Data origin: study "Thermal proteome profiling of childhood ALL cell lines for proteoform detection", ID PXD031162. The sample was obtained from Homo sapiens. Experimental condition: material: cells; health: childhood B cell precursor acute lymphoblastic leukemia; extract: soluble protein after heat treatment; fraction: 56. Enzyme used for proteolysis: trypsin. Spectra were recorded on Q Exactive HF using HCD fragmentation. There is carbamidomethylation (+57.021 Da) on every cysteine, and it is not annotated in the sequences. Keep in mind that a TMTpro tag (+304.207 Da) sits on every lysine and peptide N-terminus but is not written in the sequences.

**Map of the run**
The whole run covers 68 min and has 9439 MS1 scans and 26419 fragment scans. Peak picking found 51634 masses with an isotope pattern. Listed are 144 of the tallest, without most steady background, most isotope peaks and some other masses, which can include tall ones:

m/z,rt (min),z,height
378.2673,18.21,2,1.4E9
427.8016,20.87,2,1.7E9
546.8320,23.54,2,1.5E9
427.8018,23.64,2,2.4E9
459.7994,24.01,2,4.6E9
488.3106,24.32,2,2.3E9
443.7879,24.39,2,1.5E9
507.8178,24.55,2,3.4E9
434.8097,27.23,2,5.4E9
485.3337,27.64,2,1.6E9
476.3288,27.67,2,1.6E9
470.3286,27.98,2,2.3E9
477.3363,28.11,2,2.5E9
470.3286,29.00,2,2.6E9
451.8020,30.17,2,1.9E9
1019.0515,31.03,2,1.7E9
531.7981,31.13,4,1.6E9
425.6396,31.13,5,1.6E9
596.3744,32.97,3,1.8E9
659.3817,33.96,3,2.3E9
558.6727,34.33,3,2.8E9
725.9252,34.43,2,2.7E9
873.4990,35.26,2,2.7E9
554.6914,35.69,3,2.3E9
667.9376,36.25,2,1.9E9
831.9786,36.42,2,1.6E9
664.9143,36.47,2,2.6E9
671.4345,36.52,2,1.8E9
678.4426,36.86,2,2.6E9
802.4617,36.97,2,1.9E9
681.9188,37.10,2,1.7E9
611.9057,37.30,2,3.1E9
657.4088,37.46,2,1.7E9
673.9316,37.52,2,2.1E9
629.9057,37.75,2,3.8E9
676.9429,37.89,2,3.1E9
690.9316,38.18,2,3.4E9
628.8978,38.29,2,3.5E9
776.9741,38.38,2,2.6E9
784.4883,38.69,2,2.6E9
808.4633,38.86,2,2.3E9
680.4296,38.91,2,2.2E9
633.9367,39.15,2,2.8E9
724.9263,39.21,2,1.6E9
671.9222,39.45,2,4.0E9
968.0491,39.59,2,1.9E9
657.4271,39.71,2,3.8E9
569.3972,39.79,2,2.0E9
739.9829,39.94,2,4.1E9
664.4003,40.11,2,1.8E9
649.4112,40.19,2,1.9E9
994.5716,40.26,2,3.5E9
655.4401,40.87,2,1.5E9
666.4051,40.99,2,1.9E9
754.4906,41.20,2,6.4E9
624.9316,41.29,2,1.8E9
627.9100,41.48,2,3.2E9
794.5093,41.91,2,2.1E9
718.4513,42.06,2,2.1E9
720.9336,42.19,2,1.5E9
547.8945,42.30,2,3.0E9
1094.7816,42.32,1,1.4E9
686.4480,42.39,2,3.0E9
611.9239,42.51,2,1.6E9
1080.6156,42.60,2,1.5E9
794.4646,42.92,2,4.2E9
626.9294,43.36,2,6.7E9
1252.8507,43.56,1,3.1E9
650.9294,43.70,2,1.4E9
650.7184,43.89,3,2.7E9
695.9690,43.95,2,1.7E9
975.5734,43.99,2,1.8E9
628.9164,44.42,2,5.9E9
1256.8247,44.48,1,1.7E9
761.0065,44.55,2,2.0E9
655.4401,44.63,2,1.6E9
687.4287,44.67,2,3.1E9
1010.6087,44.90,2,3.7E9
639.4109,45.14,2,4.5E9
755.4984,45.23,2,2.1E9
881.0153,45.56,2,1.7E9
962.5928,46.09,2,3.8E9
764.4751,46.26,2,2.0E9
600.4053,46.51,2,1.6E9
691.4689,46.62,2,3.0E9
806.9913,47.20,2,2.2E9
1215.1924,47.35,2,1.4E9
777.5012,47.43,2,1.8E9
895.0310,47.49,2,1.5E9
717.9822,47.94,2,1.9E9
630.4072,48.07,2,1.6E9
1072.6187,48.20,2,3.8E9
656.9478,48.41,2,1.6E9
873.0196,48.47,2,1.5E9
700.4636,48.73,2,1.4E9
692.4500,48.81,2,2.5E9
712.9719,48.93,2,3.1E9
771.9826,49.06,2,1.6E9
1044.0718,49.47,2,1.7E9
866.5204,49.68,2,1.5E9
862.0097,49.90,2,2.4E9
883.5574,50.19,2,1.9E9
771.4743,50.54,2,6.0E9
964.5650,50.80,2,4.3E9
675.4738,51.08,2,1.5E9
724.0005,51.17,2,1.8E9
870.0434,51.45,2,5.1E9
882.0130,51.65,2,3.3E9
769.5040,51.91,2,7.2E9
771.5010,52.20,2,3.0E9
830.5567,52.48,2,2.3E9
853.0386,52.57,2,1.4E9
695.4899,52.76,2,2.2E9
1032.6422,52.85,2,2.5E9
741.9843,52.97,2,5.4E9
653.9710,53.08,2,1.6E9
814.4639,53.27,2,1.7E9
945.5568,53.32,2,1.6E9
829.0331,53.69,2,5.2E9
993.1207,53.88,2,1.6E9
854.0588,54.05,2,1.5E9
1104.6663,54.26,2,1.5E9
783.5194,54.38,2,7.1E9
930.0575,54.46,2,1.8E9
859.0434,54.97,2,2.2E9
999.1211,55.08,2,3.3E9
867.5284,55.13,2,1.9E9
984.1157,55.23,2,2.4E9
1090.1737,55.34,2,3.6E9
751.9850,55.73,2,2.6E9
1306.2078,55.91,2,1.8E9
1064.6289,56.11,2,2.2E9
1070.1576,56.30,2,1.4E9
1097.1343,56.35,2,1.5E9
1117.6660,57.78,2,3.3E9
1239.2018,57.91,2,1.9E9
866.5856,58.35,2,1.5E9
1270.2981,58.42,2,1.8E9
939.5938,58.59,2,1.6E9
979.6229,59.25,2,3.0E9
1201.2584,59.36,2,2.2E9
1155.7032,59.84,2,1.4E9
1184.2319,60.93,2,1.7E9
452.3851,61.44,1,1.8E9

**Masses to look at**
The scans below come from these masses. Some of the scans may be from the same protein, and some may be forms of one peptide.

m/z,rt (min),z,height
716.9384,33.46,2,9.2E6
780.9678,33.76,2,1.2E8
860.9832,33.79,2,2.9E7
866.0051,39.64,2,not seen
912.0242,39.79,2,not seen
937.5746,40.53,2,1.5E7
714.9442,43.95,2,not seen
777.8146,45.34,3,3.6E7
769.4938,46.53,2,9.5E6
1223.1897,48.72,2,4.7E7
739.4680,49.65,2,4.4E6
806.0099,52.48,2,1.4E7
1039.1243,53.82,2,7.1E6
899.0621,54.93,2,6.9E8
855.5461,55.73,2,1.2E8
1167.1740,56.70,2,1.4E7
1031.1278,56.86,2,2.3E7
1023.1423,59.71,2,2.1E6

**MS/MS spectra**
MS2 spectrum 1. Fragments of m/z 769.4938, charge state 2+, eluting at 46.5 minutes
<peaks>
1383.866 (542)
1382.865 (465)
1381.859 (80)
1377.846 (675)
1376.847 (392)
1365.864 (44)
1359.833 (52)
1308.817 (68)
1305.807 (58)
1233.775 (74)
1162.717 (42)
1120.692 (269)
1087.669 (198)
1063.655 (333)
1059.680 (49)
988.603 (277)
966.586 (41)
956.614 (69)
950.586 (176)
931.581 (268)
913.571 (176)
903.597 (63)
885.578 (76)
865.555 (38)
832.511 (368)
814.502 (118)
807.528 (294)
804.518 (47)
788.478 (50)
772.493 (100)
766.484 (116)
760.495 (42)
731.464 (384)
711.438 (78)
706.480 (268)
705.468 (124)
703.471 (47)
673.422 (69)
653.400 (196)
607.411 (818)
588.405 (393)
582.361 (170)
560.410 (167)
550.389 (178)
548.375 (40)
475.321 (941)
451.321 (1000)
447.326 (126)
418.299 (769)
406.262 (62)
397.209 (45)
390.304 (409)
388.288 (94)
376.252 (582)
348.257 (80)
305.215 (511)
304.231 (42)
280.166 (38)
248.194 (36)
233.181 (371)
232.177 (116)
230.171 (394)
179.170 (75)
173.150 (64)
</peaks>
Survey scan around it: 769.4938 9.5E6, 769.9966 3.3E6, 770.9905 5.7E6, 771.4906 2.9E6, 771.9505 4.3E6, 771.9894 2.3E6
Peak labels: whole tag at 305.215, a1 at 390.304, b1 at 418.299, a2 at 447.326, y1 at 451.321, b2 at 475.321, y2 at 550.389, a3 at 560.410, b3 at 588.405, y3 at 607.411, a4 at 703.471, y4 at 706.480, b4 at 731.464, precursor-H2O^2 at 760.495, a5 at 804.518, y5 at 807.528, b5-H2O at 814.502, b5 at 832.511, b6-H2O at 913.571, b6 at 931.581, y6 at 950.586, b7 at 988.603, a8 at 1059.680, b8 at 1087.669, y8 at 1120.692
Best match: IGLE[Methyl]TVGVK 90%

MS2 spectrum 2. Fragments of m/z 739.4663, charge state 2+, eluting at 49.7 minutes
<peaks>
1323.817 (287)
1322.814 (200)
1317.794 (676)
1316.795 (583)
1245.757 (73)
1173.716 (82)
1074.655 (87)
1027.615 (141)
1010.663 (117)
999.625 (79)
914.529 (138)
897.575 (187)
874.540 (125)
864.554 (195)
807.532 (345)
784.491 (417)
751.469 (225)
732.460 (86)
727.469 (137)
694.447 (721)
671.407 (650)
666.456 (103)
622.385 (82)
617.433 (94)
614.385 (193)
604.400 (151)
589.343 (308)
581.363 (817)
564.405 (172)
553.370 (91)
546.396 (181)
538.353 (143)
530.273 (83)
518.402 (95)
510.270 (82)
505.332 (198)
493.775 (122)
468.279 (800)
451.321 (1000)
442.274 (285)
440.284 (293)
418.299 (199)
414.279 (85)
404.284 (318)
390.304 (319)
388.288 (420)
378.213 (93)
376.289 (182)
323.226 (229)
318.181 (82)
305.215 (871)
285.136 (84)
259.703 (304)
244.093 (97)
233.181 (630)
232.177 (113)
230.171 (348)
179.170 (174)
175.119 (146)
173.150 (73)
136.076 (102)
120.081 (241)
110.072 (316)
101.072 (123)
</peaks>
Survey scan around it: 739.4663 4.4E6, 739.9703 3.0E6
Peak labels: imm Y at 136.076, whole tag at 305.215, a1 at 440.284, y1 at 451.321, b1 at 468.279, a2 at 553.370, b2 at 581.363, y2 at 614.385, a3 at 666.456, y3 at 671.407, b3 at 694.447, y4 at 784.491, b4 at 807.532, b5 at 864.554, y5 at 897.575, a6 at 999.625, y6 at 1010.663, b6 at 1027.615
Best match: YLLLGYK 99%

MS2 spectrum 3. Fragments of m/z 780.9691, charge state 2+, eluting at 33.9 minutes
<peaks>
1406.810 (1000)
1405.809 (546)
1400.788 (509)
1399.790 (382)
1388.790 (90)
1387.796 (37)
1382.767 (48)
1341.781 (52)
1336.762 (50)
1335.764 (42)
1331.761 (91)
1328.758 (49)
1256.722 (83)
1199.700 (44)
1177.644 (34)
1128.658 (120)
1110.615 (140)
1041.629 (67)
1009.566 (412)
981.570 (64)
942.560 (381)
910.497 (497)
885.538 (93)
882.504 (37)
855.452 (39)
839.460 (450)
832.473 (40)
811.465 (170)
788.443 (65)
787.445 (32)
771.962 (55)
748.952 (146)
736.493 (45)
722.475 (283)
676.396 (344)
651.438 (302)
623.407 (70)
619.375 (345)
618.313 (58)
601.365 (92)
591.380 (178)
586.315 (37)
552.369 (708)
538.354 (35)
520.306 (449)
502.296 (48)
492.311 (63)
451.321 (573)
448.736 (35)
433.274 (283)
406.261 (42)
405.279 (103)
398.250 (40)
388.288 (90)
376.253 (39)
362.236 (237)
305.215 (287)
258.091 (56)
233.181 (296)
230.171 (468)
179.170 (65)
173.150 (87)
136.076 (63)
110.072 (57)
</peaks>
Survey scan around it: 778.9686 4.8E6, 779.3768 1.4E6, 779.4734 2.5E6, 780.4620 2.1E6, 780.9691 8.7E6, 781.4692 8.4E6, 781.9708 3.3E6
Peak labels: imm Y at 136.076, whole tag at 305.215, b1 at 362.236, a2 at 405.279, b2 at 433.274, y1 at 451.321, a3 at 492.311, b3-H2O at 502.296, b3 at 520.306, y2 at 552.369, a4 at 591.380, b4-H2O at 601.365, b4 at 619.375, y3 at 651.438, b5 at 676.396, y4 at 722.475, precursor-H2O^2 at 771.962, a6 at 811.465, b6 at 839.460, a7 at 882.504, y5 at 885.538, b7 at 910.497, y6 at 942.560, a8 at 981.570, b8 at 1009.566, y7 at 1041.629, b9 at 1110.615, y8 at 1128.658, y9 at 1199.700
Best match: GASVGYAVTK 99%

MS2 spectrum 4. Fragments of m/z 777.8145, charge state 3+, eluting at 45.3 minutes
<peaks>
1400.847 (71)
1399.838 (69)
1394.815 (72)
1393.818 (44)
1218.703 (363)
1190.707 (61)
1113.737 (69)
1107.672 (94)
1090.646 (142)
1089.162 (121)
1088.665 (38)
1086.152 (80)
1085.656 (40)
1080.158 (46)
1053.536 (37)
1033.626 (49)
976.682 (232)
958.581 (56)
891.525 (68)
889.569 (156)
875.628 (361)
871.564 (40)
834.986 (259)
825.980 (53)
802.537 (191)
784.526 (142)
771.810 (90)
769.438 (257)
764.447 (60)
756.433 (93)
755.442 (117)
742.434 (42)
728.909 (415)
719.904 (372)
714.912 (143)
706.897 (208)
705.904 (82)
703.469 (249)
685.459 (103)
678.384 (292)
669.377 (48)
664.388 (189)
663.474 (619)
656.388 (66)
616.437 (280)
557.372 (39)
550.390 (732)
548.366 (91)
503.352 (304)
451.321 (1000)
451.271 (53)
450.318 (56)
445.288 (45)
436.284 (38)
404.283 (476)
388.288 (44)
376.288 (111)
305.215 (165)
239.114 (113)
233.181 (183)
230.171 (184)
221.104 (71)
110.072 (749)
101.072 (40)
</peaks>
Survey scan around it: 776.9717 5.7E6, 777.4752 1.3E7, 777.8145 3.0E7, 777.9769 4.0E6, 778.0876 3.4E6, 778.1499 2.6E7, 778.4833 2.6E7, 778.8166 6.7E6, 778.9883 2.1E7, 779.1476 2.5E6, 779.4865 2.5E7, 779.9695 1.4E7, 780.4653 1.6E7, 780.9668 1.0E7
Peak labels: imm Q at 101.072, imm H at 110.072, int. HT-H2O at 221.104, int. HT at 239.114, whole tag at 305.215, a1 at 376.288, b1 at 404.283, int. HTVL at 451.271, y1 at 451.321, b2 at 503.352, y7-H2O^2 at 548.366, y2 at 550.390, y7^2 at 557.372, b3 at 616.437, y3 at 663.474, b11-H2O^2 at 669.377, b11^2 at 678.384, b4-H2O at 685.459, b4 at 703.469, b12-H2O^2 at 719.904, b12^2 at 728.909, b13-H2O^2 at 769.438, precursor-H2O^3 at 771.810, b5-H2O at 784.526, b5 at 802.537, b14-H2O^2 at 825.980, b14^2 at 834.986, b6-H2O at 871.564, y5 at 875.628, b6 at 889.569, b15^2 at 891.525, y6 at 976.682, b8 at 1033.626, b9 at 1090.646, y7 at 1113.737, a10 at 1190.707, b10 at 1218.703
Best match: VVLSVSSGGQHTVLLVK 99%

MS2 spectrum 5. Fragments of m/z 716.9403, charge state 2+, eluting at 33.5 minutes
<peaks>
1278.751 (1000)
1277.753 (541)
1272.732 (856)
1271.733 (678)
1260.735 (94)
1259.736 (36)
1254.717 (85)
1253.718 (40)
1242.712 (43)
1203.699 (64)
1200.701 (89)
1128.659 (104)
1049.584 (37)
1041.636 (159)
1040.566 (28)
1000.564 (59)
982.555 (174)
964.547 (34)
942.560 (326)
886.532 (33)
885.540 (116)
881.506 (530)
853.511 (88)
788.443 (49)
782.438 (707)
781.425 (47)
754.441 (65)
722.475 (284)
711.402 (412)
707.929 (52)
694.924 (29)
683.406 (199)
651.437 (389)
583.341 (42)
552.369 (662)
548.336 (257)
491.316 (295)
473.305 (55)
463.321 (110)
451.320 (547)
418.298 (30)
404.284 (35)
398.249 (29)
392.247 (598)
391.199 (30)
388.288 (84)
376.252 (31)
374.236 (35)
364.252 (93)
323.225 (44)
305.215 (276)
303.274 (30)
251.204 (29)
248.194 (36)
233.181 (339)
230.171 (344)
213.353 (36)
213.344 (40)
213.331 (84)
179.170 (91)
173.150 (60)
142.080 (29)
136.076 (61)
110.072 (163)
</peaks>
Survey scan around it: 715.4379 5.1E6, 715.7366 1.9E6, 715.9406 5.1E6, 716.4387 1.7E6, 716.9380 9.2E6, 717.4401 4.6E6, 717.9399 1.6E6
Relative to scan 3, this peptide measures about 128.06 Da lighter. Shared peaks include scan 3's y1, y2, y3, y4, y5, y6 and y7. Moved by the same mass: that scan's b3 to 392.247 (b1 here), b4 to 491.316 (b2 here), b5 to 548.336 (b3 here), b6 to 711.402 (b4 here), b7 to 782.438 (b5 here).
Peak labels: imm Y at 136.076, whole tag at 305.215, a1 at 364.252, int. VGYA at 391.199, b1 at 392.247, y1 at 451.320, a2 at 463.321, b2-H2O at 473.305, b2 at 491.316, b3 at 548.336, y2 at 552.369, y3 at 651.437, a4 at 683.406, precursor-H2O^2 at 707.929, b4 at 711.402, y4 at 722.475, a5 at 754.441, b5 at 782.438, a6 at 853.511, b6 at 881.506, y5 at 885.540, y6 at 942.560, b7-H2O at 964.547, b7 at 982.555, y7 at 1041.636
Best match: SVGYAVTK 99%

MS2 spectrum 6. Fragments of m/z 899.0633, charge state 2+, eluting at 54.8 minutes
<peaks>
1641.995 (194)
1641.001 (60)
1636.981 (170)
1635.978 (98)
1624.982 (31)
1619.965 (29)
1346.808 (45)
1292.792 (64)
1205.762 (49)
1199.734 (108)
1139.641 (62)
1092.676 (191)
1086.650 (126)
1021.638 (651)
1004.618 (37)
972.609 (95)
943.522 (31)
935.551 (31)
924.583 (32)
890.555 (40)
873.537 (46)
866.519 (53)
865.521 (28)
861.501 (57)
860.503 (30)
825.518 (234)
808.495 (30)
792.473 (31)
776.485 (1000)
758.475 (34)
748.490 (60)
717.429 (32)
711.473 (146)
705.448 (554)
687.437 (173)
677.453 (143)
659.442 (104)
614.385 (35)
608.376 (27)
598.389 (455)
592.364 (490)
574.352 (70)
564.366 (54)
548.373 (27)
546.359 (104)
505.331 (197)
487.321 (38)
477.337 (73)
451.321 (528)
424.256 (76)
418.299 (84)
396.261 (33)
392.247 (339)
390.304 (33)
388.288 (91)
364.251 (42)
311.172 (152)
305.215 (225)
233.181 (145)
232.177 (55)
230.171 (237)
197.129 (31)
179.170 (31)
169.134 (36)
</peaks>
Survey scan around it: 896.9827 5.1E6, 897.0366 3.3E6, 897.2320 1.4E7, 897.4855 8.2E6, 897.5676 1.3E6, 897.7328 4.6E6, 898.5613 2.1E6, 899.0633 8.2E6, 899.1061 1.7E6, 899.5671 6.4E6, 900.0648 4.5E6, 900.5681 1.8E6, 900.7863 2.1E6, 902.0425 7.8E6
Peak labels: int. PV-CO at 169.134, int. PV at 197.129, whole tag at 305.215, int. PVN at 311.172, a1 at 364.251, b1 at 392.247, int. PVNI at 424.256, y1 at 451.321, a2 at 477.337, b2-H2O at 487.321, b2 at 505.331, a3 at 564.366, b3-H2O at 574.352, b3 at 592.364, y2 at 598.389, a4 at 677.453, b4-H2O at 687.437, b4 at 705.448, y3 at 711.473, a5 at 748.490, b5-H2O at 758.475, b5 at 776.485, y4-NH3 at 808.495, y4 at 825.518, b6 at 873.537, precursor-NH3^2 at 890.555, y5 at 924.583, b7 at 972.609, y6-NH3 at 1004.618, y6 at 1021.638, b8 at 1086.650, y7 at 1092.676, b9 at 1199.734, y8 at 1205.762, y9 at 1292.792, b10 at 1346.808
Best match: SLSLAPVNIFK 99%

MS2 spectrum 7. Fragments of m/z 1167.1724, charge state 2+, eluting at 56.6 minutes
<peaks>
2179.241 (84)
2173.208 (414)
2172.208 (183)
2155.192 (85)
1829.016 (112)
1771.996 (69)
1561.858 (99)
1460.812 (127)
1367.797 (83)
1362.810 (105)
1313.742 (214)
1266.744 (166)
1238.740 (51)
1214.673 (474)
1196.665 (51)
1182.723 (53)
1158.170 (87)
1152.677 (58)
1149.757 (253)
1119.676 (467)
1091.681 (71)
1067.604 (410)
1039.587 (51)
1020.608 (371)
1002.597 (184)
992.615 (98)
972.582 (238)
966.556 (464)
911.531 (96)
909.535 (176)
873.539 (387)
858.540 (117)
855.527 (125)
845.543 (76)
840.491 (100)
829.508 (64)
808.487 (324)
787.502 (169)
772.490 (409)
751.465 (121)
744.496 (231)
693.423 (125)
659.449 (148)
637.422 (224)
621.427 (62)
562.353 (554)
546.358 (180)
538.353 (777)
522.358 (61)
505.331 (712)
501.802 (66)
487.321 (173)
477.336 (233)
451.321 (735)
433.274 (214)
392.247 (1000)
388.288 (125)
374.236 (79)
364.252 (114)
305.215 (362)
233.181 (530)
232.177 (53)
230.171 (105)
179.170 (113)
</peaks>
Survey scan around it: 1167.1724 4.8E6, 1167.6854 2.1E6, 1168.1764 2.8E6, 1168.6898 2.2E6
Peak labels: whole tag at 305.215, a1 at 364.252, b1 at 392.247, y1 at 451.321, a2 at 477.336, b2-H2O at 487.321, b2 at 505.331, y2 at 538.353, b3 at 562.353, y3 at 637.422, a5 at 744.496, y4 at 751.465, b5 at 772.490, y5 at 808.487, a6 at 845.543, b6-H2O at 855.527, b6 at 873.539, y6 at 909.535, y7 at 966.556, a7 at 992.615, b7-H2O at 1002.597, b7 at 1020.608, y8 at 1067.604, a8 at 1091.681, b8 at 1119.676, precursor-H2O^2 at 1158.170, y9-H2O at 1196.665, y9 at 1214.673, b9 at 1266.744, y10 at 1313.742, b10 at 1367.797, y11 at 1460.812, y12 at 1561.858, y14 at 1771.996, y15 at 1829.016
Best match: SIGPLTFVFTGTGNVSK 99%

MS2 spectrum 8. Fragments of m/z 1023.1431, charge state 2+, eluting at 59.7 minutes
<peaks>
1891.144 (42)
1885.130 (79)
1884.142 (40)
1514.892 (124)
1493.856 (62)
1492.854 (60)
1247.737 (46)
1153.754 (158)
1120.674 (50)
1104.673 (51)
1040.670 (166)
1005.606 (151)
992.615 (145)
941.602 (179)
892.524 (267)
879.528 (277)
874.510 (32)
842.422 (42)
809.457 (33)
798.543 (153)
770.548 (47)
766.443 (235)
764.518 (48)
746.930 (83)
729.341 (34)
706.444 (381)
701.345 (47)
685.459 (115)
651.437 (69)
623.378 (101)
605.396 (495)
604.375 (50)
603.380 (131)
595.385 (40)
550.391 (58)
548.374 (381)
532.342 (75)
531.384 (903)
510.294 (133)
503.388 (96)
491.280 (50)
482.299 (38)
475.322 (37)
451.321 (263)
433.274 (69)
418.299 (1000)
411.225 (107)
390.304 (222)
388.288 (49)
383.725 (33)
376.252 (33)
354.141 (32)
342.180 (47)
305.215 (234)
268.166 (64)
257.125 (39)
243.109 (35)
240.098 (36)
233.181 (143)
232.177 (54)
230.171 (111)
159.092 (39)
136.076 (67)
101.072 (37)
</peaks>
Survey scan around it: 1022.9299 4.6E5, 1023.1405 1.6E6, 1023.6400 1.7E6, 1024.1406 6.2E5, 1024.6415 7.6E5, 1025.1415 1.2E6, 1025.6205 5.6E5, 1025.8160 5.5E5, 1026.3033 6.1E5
Peak labels: imm W at 159.092, int. LPG at 268.166, whole tag at 305.215, a1 at 390.304, int. PGIE[Methyl] at 411.225, b1 at 418.299, y1 at 451.321, a2 at 503.388, int. PGIE[Methyl]V at 510.294, b2 at 531.384, y2 at 548.374, y3 at 605.396, int. PGIE[Methyl]VL at 623.378, b4 at 685.459, y4 at 706.444, a5 at 770.548, b5 at 798.543, y5-H2O at 874.510, y5 at 892.524, b6 at 941.602, y6 at 1005.606, b7 at 1040.670, y7 at 1104.673, b8 at 1153.754, y8 at 1247.737, y11 at 1514.892
Best match: LLPGIE[Methyl]VLWTGPK 90%

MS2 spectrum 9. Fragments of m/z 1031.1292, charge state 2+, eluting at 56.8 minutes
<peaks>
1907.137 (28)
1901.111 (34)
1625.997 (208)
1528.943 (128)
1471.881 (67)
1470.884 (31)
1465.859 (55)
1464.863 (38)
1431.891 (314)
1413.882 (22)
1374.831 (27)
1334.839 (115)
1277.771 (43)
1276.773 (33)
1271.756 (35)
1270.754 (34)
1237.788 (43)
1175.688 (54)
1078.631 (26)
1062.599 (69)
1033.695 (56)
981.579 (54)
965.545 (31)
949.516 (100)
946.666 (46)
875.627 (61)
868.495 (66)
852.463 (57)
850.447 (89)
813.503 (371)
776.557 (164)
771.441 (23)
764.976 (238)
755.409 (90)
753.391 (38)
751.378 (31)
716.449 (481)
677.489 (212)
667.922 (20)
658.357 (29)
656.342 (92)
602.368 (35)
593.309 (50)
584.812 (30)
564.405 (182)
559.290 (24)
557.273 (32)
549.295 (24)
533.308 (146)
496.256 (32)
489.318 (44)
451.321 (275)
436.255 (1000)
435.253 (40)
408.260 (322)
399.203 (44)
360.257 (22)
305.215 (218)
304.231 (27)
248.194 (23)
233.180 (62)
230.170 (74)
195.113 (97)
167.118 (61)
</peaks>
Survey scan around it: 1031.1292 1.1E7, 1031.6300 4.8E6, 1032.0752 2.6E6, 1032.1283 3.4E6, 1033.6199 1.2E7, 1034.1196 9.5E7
Peak labels: int. PP-CO at 167.118, int. PP at 195.113, whole tag at 305.215, int. PPGF at 399.203, a1 at 408.260, b1 at 436.255, y1 at 451.321, int. PPPGF at 496.256, b2 at 533.308, int. PPGFSA at 557.273, int. PGFSAV at 559.290, y2 at 564.405, int. PPPPGF at 593.309, a3 at 602.368, y10^2 at 667.922, y3 at 677.489, y11^2 at 716.449, y12^2 at 764.976, y4 at 776.557, y13^2 at 813.503, y5 at 875.627, y6 at 946.666, y7 at 1033.695, y9 at 1237.788, y10 at 1334.839, y11-H2O at 1413.882, y11 at 1431.891, y12 at 1528.943, y13 at 1625.997
Best match: MPPPPGFSAVVLLK 99%

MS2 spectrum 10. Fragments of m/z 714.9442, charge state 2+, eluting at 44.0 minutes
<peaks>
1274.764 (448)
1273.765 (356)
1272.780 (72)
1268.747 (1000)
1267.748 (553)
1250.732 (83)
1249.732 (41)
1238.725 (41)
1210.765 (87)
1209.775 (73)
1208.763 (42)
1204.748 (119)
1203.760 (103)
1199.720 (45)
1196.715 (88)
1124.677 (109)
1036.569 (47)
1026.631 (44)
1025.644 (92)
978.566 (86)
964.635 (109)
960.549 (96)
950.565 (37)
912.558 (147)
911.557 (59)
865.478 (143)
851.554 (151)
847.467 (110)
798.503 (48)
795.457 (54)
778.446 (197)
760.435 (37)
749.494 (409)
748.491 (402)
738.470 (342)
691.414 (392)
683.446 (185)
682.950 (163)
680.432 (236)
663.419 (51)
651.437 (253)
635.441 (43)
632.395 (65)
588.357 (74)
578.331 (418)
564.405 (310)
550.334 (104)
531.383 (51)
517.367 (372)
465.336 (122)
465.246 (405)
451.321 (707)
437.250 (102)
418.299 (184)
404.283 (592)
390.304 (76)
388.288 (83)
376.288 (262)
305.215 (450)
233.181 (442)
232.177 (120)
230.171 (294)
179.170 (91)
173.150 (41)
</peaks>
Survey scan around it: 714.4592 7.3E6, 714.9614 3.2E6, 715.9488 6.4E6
Peak labels: whole tag at 305.215, a1 at 437.250, y1 at 451.321, b1 at 465.246, a2 at 550.334, y2 at 564.405, b2 at 578.331, y3 at 651.437, a3 at 663.419, b3 at 691.414, y4 at 738.470, b4-H2O at 760.435, b4 at 778.446, b5-H2O at 847.467, y5 at 851.554, b5 at 865.478, a6 at 950.565, b6-H2O at 960.549, y6 at 964.635, b6 at 978.566
Best match: CLLSSLK 99%

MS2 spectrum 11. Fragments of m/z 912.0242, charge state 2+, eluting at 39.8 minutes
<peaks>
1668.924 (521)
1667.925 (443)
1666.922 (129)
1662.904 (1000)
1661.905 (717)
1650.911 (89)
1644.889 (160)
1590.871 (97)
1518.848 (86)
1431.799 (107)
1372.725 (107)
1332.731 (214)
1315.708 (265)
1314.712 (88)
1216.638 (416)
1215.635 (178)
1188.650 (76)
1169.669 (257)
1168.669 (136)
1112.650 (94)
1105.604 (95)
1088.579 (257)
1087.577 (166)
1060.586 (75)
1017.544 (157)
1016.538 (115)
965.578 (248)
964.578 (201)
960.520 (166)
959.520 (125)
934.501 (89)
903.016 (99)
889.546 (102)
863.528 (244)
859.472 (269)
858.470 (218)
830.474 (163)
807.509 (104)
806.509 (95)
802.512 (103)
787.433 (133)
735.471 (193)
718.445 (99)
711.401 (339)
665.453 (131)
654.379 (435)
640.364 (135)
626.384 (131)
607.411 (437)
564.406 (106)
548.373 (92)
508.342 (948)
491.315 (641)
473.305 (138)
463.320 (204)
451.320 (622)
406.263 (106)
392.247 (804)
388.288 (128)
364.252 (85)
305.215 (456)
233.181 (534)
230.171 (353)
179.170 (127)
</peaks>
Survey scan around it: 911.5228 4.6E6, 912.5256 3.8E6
Peak labels: whole tag at 305.215, b1 at 406.263, y1 at 451.320, y2 at 564.406, b3 at 640.364, y3 at 665.453, b4 at 787.433, y4 at 802.512, y5 at 889.546, precursor-H2O^2 at 903.016, b5 at 934.501, b9 at 1372.725
Best match: TYAFFSHTIK 90%

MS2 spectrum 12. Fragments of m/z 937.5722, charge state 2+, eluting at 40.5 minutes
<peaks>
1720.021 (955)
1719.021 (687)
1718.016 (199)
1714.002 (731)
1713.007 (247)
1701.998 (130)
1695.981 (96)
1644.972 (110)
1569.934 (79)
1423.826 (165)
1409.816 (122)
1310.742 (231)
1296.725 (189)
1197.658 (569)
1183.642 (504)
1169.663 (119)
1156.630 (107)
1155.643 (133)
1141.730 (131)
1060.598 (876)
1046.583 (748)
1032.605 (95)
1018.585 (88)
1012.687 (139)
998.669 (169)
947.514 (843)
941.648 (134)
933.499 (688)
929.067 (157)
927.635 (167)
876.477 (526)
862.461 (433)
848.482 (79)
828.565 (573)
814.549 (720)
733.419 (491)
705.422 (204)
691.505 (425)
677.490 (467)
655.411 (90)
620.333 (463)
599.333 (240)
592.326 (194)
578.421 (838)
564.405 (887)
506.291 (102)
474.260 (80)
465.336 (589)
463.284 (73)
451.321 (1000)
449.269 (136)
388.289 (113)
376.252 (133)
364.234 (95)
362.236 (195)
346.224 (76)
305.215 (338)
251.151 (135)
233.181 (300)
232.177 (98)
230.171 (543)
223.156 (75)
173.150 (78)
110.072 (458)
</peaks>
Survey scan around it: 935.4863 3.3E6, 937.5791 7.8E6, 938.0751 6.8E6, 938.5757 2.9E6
Peak labels: imm H at 110.072, int. IH-CO at 223.156, int. IH at 251.151, whole tag at 305.215, b1 at 362.236, int. IHI at 364.234, b2 at 449.269, y1 at 451.321, b3 at 506.291, y2 at 564.405, b9^2 at 599.333, b4 at 620.333, y3 at 677.490, a5 at 705.422, b5 at 733.419, y4 at 814.549, a6 at 848.482, b6 at 876.477, y5 at 927.635, precursor-NH3^2 at 929.067, b7 at 947.514, y6 at 998.669, a8 at 1032.605, b8 at 1060.598, y7 at 1141.730, a9 at 1169.663, b9 at 1197.658, b10 at 1310.742, b11 at 1423.826
Best match: GSGNLE[Methyl]AIHIIK 85%; alternatively anything else 15%

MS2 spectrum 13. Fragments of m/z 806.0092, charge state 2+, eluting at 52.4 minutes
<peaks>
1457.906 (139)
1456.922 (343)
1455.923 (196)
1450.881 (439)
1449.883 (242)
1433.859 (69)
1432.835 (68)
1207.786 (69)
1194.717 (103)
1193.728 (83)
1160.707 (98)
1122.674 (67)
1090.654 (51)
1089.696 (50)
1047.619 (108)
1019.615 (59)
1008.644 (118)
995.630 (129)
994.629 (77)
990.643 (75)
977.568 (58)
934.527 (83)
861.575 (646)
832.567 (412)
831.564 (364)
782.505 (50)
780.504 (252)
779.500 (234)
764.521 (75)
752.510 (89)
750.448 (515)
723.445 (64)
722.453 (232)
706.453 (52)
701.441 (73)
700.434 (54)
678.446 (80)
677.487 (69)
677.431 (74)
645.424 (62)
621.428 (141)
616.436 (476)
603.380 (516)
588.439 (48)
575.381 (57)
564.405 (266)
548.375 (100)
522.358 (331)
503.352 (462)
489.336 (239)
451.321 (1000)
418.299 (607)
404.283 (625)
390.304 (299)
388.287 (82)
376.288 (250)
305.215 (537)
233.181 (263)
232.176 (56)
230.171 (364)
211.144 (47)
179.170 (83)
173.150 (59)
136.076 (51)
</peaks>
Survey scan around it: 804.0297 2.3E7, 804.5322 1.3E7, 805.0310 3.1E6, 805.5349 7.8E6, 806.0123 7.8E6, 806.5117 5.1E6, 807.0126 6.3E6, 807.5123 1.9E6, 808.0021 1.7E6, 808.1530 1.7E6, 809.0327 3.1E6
Peak labels: whole tag at 305.215, a1 at 390.304, b1 at 418.299, y1 at 451.321, b2 at 489.336, y2 at 564.405, a3 at 575.381, b3 at 603.380, y3 at 677.487, a4 at 722.453, b4 at 750.448, y4 at 764.521, y5 at 861.575, b6 at 934.527, y6 at 1008.644, b7 at 1047.619, b8 at 1160.707, y8 at 1193.728
Best match: LANFPSLIK 99%

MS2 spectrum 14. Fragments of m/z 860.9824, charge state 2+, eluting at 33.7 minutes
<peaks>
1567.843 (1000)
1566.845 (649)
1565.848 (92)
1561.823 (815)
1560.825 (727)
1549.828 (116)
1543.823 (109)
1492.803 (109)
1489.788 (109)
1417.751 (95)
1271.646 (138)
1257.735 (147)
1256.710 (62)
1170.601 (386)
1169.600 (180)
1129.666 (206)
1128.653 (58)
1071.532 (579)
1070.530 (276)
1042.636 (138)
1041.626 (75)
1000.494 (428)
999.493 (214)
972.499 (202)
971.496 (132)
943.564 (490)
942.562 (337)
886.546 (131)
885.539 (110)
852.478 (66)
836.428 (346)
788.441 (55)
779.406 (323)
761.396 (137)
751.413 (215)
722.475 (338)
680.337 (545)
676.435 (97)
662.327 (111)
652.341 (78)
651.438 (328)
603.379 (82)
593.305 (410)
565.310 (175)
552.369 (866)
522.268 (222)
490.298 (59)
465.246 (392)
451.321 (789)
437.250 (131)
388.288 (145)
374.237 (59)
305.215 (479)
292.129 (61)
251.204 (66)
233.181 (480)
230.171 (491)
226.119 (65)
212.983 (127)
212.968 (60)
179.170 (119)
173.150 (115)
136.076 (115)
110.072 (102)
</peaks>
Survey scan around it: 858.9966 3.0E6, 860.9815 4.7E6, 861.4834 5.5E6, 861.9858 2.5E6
Compared with scan 3, this peptide measures about 160.03 Da heavier. The two peak together, so the shorter may have broken off the longer in the ion source. The peaks in common include that scan's y1, y2, y3, y4, y5, y6, y7 and y8. Moved by the same mass: that scan's b1 to 522.268 (b2 here), b2 to 593.305 (b3 here), b3 to 680.337 (b4 here), b4 to 779.406 (b5 here), b5 to 836.428 (b6 here).
Peak labels: imm Y at 136.076, int. GYA at 292.129, whole tag at 305.215, a1 at 437.250, y1 at 451.321, b1 at 465.246, b2 at 522.268, y2 at 552.369, a3 at 565.310, b3 at 593.305, y3 at 651.438, a4 at 652.341, b4-H2O at 662.327, b4 at 680.337, y4 at 722.475, a5 at 751.413, b5-H2O at 761.396, b5 at 779.406, b6 at 836.428, precursor-NH3^2 at 852.478, y5 at 885.539, y6 at 942.562, a7 at 971.496, b7 at 999.493, y7 at 1041.626, b8 at 1070.530, y8 at 1128.653, b9 at 1169.600, y10 at 1256.710
Best match: CGASVGYAVTK 99%

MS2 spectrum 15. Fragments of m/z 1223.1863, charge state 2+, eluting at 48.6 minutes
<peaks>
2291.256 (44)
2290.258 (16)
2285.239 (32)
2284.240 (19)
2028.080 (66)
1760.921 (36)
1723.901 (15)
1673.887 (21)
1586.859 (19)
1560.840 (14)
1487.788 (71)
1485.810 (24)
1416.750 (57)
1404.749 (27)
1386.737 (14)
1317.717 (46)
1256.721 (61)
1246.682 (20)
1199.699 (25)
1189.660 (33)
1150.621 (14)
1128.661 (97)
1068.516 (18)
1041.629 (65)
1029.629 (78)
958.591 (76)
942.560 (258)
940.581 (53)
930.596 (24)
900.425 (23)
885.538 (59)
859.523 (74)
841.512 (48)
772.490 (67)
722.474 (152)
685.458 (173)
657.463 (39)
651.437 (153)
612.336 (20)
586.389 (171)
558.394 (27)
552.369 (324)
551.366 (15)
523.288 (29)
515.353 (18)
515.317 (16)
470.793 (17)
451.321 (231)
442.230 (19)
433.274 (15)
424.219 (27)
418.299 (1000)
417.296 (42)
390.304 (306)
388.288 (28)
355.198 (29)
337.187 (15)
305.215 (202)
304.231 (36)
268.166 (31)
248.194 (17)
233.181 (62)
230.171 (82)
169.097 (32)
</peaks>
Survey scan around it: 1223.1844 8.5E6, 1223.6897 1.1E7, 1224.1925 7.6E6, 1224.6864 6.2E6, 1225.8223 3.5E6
Against scan 14, this peptide measures about 724.41 Da heavier. Shared peaks include scan 14's y2, y3, y4, y5, y6, y7, y8 and y10. Moved by the same mass: that scan's b1 to 1189.660 (b9 here), b2 to 1246.682 (b10 here), b3 to 1317.717 (b11 here), b4 to 1404.749 (b12 here), b6 to 1560.840 (b14 here).
Peak labels: int. PA at 169.097, int. PAV at 268.166, whole tag at 305.215, int. PAVS at 355.198, a1 at 390.304, b1 at 418.299, int. PAVSS at 442.230, y1 at 451.321, b2 at 515.353, y2 at 552.369, a3 at 558.394, b3 at 586.389, y3 at 651.437, a4 at 657.463, b4 at 685.458, y4 at 722.474, b5 at 772.490, b6-H2O at 841.512, b6 at 859.523, y5 at 885.538, a7 at 930.596, b7-H2O at 940.581, y6 at 942.560, b7 at 958.591, b8 at 1029.629, y7 at 1041.629, y8 at 1128.661, b9 at 1189.660, y9 at 1199.699, b10 at 1246.682, y10 at 1256.721, b11 at 1317.717, b12-H2O at 1386.737, b12 at 1404.749, y11 at 1416.750, b13-H2O at 1485.810, y12 at 1487.788, b14 at 1560.840, y13 at 1586.859, y14 at 1673.887, b15 at 1723.901, y15 at 1760.921, y18 at 2028.080
Best match: LPAVSSVACGASVGYAVTK 99%

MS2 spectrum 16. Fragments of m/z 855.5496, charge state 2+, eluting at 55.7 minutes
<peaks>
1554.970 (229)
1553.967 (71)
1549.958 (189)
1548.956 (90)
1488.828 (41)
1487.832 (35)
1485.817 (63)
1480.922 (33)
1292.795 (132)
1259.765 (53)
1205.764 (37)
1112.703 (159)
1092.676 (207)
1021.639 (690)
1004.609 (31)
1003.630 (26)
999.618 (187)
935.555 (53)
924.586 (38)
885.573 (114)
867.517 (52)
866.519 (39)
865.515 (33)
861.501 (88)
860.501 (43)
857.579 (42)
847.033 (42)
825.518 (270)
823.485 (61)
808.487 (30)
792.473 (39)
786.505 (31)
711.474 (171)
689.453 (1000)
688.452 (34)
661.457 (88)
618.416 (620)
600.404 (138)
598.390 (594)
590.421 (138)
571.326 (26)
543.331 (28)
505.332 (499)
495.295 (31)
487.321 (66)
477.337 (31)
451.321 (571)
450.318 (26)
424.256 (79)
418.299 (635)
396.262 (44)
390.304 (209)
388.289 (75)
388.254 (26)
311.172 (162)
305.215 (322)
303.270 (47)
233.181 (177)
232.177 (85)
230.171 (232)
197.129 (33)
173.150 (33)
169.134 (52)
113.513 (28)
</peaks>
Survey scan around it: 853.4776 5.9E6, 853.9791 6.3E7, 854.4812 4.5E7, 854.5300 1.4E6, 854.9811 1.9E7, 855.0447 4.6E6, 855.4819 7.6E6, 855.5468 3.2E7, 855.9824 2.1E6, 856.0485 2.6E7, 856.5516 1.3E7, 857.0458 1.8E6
Compared with scan 6, the neutral mass is about 87.03 Da lighter. The peaks in common include scan 6's y2, y3, y4, y5, y6, y7, y8 and y9. Shifted by that mass: scan 6's b2 to 418.299 (b1 here), b3 to 505.332 (b2 here), b4 to 618.416 (b3 here), b5 to 689.453 (b4 here), b6 to 786.505 (b5 here).
Peak labels: int. PV-CO at 169.134, int. PV at 197.129, whole tag at 305.215, int. PVN at 311.172, a1 at 390.304, b1 at 418.299, int. PVNI at 424.256, y1 at 451.321, a2 at 477.337, b2-H2O at 487.321, b2 at 505.332, int. PVNIF at 571.326, a3 at 590.421, y2 at 598.390, b3-H2O at 600.404, b3 at 618.416, a4 at 661.457, b4 at 689.453, y3 at 711.474, b5 at 786.505, y4-NH3 at 808.487, y4 at 825.518, precursor-NH3^2 at 847.033, a6 at 857.579, b6 at 885.573, y5 at 924.586, b7 at 999.618, y6-NH3 at 1004.609, y6 at 1021.639, y7 at 1092.676, b8 at 1112.703, y8 at 1205.764, b9 at 1259.765, y9 at 1292.795
Best match: LSLAPVNIFK 99%

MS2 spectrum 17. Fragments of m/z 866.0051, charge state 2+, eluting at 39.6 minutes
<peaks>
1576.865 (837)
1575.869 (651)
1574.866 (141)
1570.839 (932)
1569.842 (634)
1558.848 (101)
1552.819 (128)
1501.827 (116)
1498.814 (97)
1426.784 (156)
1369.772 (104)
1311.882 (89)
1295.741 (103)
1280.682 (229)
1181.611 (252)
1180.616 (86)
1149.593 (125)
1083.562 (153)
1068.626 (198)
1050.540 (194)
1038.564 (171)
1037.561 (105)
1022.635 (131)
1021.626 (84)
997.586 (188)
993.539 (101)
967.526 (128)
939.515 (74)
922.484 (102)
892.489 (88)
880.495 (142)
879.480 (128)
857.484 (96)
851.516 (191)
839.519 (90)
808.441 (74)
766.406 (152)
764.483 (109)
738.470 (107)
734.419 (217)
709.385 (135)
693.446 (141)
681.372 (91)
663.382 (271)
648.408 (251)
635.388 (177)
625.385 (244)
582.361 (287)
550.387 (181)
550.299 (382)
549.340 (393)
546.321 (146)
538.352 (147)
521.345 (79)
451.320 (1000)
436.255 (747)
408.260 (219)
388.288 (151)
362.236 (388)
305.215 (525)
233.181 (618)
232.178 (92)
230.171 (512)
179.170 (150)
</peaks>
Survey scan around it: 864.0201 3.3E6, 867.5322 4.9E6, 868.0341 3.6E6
Peak labels: whole tag at 305.215, a1 at 408.260, b1 at 436.255, y1 at 451.320, y2 at 538.352, b2 at 550.299, y3 at 625.385, a3 at 635.388, b3 at 663.382, b4 at 734.419, y4 at 738.470, y5 at 839.519, precursor-NH3^2 at 857.484, b6 at 892.489, b7 at 993.539, y7 at 997.586, y8 at 1068.626, b10 at 1280.682, y10 at 1295.741
Best match: MNIAGTTLSSK 99%

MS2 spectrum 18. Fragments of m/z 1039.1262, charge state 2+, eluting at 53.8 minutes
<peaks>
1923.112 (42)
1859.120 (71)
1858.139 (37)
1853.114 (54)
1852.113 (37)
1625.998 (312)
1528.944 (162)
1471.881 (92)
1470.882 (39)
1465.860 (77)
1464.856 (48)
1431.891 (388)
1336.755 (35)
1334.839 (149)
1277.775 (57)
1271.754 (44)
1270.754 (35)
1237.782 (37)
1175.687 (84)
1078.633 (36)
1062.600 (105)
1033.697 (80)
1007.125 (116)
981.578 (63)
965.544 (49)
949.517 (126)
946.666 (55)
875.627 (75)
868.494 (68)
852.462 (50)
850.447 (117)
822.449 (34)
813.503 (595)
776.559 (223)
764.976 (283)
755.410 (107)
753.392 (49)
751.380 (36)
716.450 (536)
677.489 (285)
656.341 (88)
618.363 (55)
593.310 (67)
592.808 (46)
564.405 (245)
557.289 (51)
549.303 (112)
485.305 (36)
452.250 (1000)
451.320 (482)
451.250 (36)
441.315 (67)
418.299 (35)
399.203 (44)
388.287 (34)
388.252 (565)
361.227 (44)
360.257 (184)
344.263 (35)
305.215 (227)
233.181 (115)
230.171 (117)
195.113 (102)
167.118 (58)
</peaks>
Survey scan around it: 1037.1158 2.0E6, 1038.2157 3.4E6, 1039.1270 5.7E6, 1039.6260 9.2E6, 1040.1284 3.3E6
Relative to scan 9, this peptide measures about 15.99 Da heavier. Shared peaks include scan 9's y9, y10, y11, y11^2, y12, y12^2, y13 and y13^2. Shifted by that mass: scan 9's b1 to 452.250, b2 to 549.303.
Peak labels: int. PP-CO at 167.118, int. PP at 195.113, whole tag at 305.215, int. PPGF at 399.203, y1 at 451.320, b1 at 452.250, b2-CH4SO at 485.305, b2 at 549.303, y2 at 564.405, int. PPPPGF at 593.310, a3 at 618.363, y3 at 677.489, y11^2 at 716.450, y12^2 at 764.976, y4 at 776.559, y13^2 at 813.503, b5-H2O at 822.449, y5 at 875.627, y6 at 946.666, precursor-CH4SO^2 at 1007.125, y7 at 1033.697, y9 at 1237.782, y10 at 1334.839, b11-CH4SO at 1336.755, y11 at 1431.891, y12 at 1528.944, y13 at 1625.998
Best match: M[Oxidation]PPPPGFSAVVLLK 99%

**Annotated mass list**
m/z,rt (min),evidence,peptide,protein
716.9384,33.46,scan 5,SVGYAVTK,RCC1
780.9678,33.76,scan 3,GASVGYAVTK,RCC1
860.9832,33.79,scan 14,CGASVGYAVTK,RCC1
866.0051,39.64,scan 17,MNIAGTTLSSK,CCT2
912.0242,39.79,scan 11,TYAFFSHTIK,AASS
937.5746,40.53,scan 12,GSGNLE[Methyl]AIHIIK,CCT2
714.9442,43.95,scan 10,CLLSSLK,OGA
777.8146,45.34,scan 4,VVLSVSSGGQHTVLLVK,RCC1
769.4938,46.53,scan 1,IGLE[Methyl]TVGVK,TXNRD1
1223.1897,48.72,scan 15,LPAVSSVACGASVGYAVTK,RCC1
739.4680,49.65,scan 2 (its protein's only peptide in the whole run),YLLLGYK,MARK2 (rests on one peptide)
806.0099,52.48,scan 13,LANFPSLIK,OGA
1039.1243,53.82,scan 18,M[Oxidation]PPPPGFSAVVLLK,ZNF598
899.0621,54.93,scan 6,SLSLAPVNIFK,CCT2
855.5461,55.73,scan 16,LSLAPVNIFK,CCT2
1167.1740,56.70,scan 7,SIGPLTFVFTGTGNVSK,AASS
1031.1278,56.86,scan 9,MPPPPGFSAVVLLK,ZNF598
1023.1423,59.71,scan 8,LLPGIE[Methyl]VLWTGPK,OGA

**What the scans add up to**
- Scans 3, 4, 5, 14 and 15: 5 peptides of Regulator of chromosome condensation (RCC1, P18754). These scans cover residues 344-362 and 400-416 of its 421 residues.
- Scans 6, 12, 16 and 17: 4 peptides of T-complex protein 1 subunit beta (CCT2, P78371). These scans cover residues 3-13, 160-170 and 192-203 of its 535 residues.
- Scans 7 and 11: 2 peptides of Alpha-aminoadipic semialdehyde synthase, mitochondrial (AASS, Q9UDR5). These scans cover residues 105-114 and 213-229 of its 926 residues.
- Scans 8, 10 and 13: 3 peptides of Protein O-GlcNAcase (OGA, O60502). These scans cover residues 241-253, 836-844 and 863-869 of its 916 residues.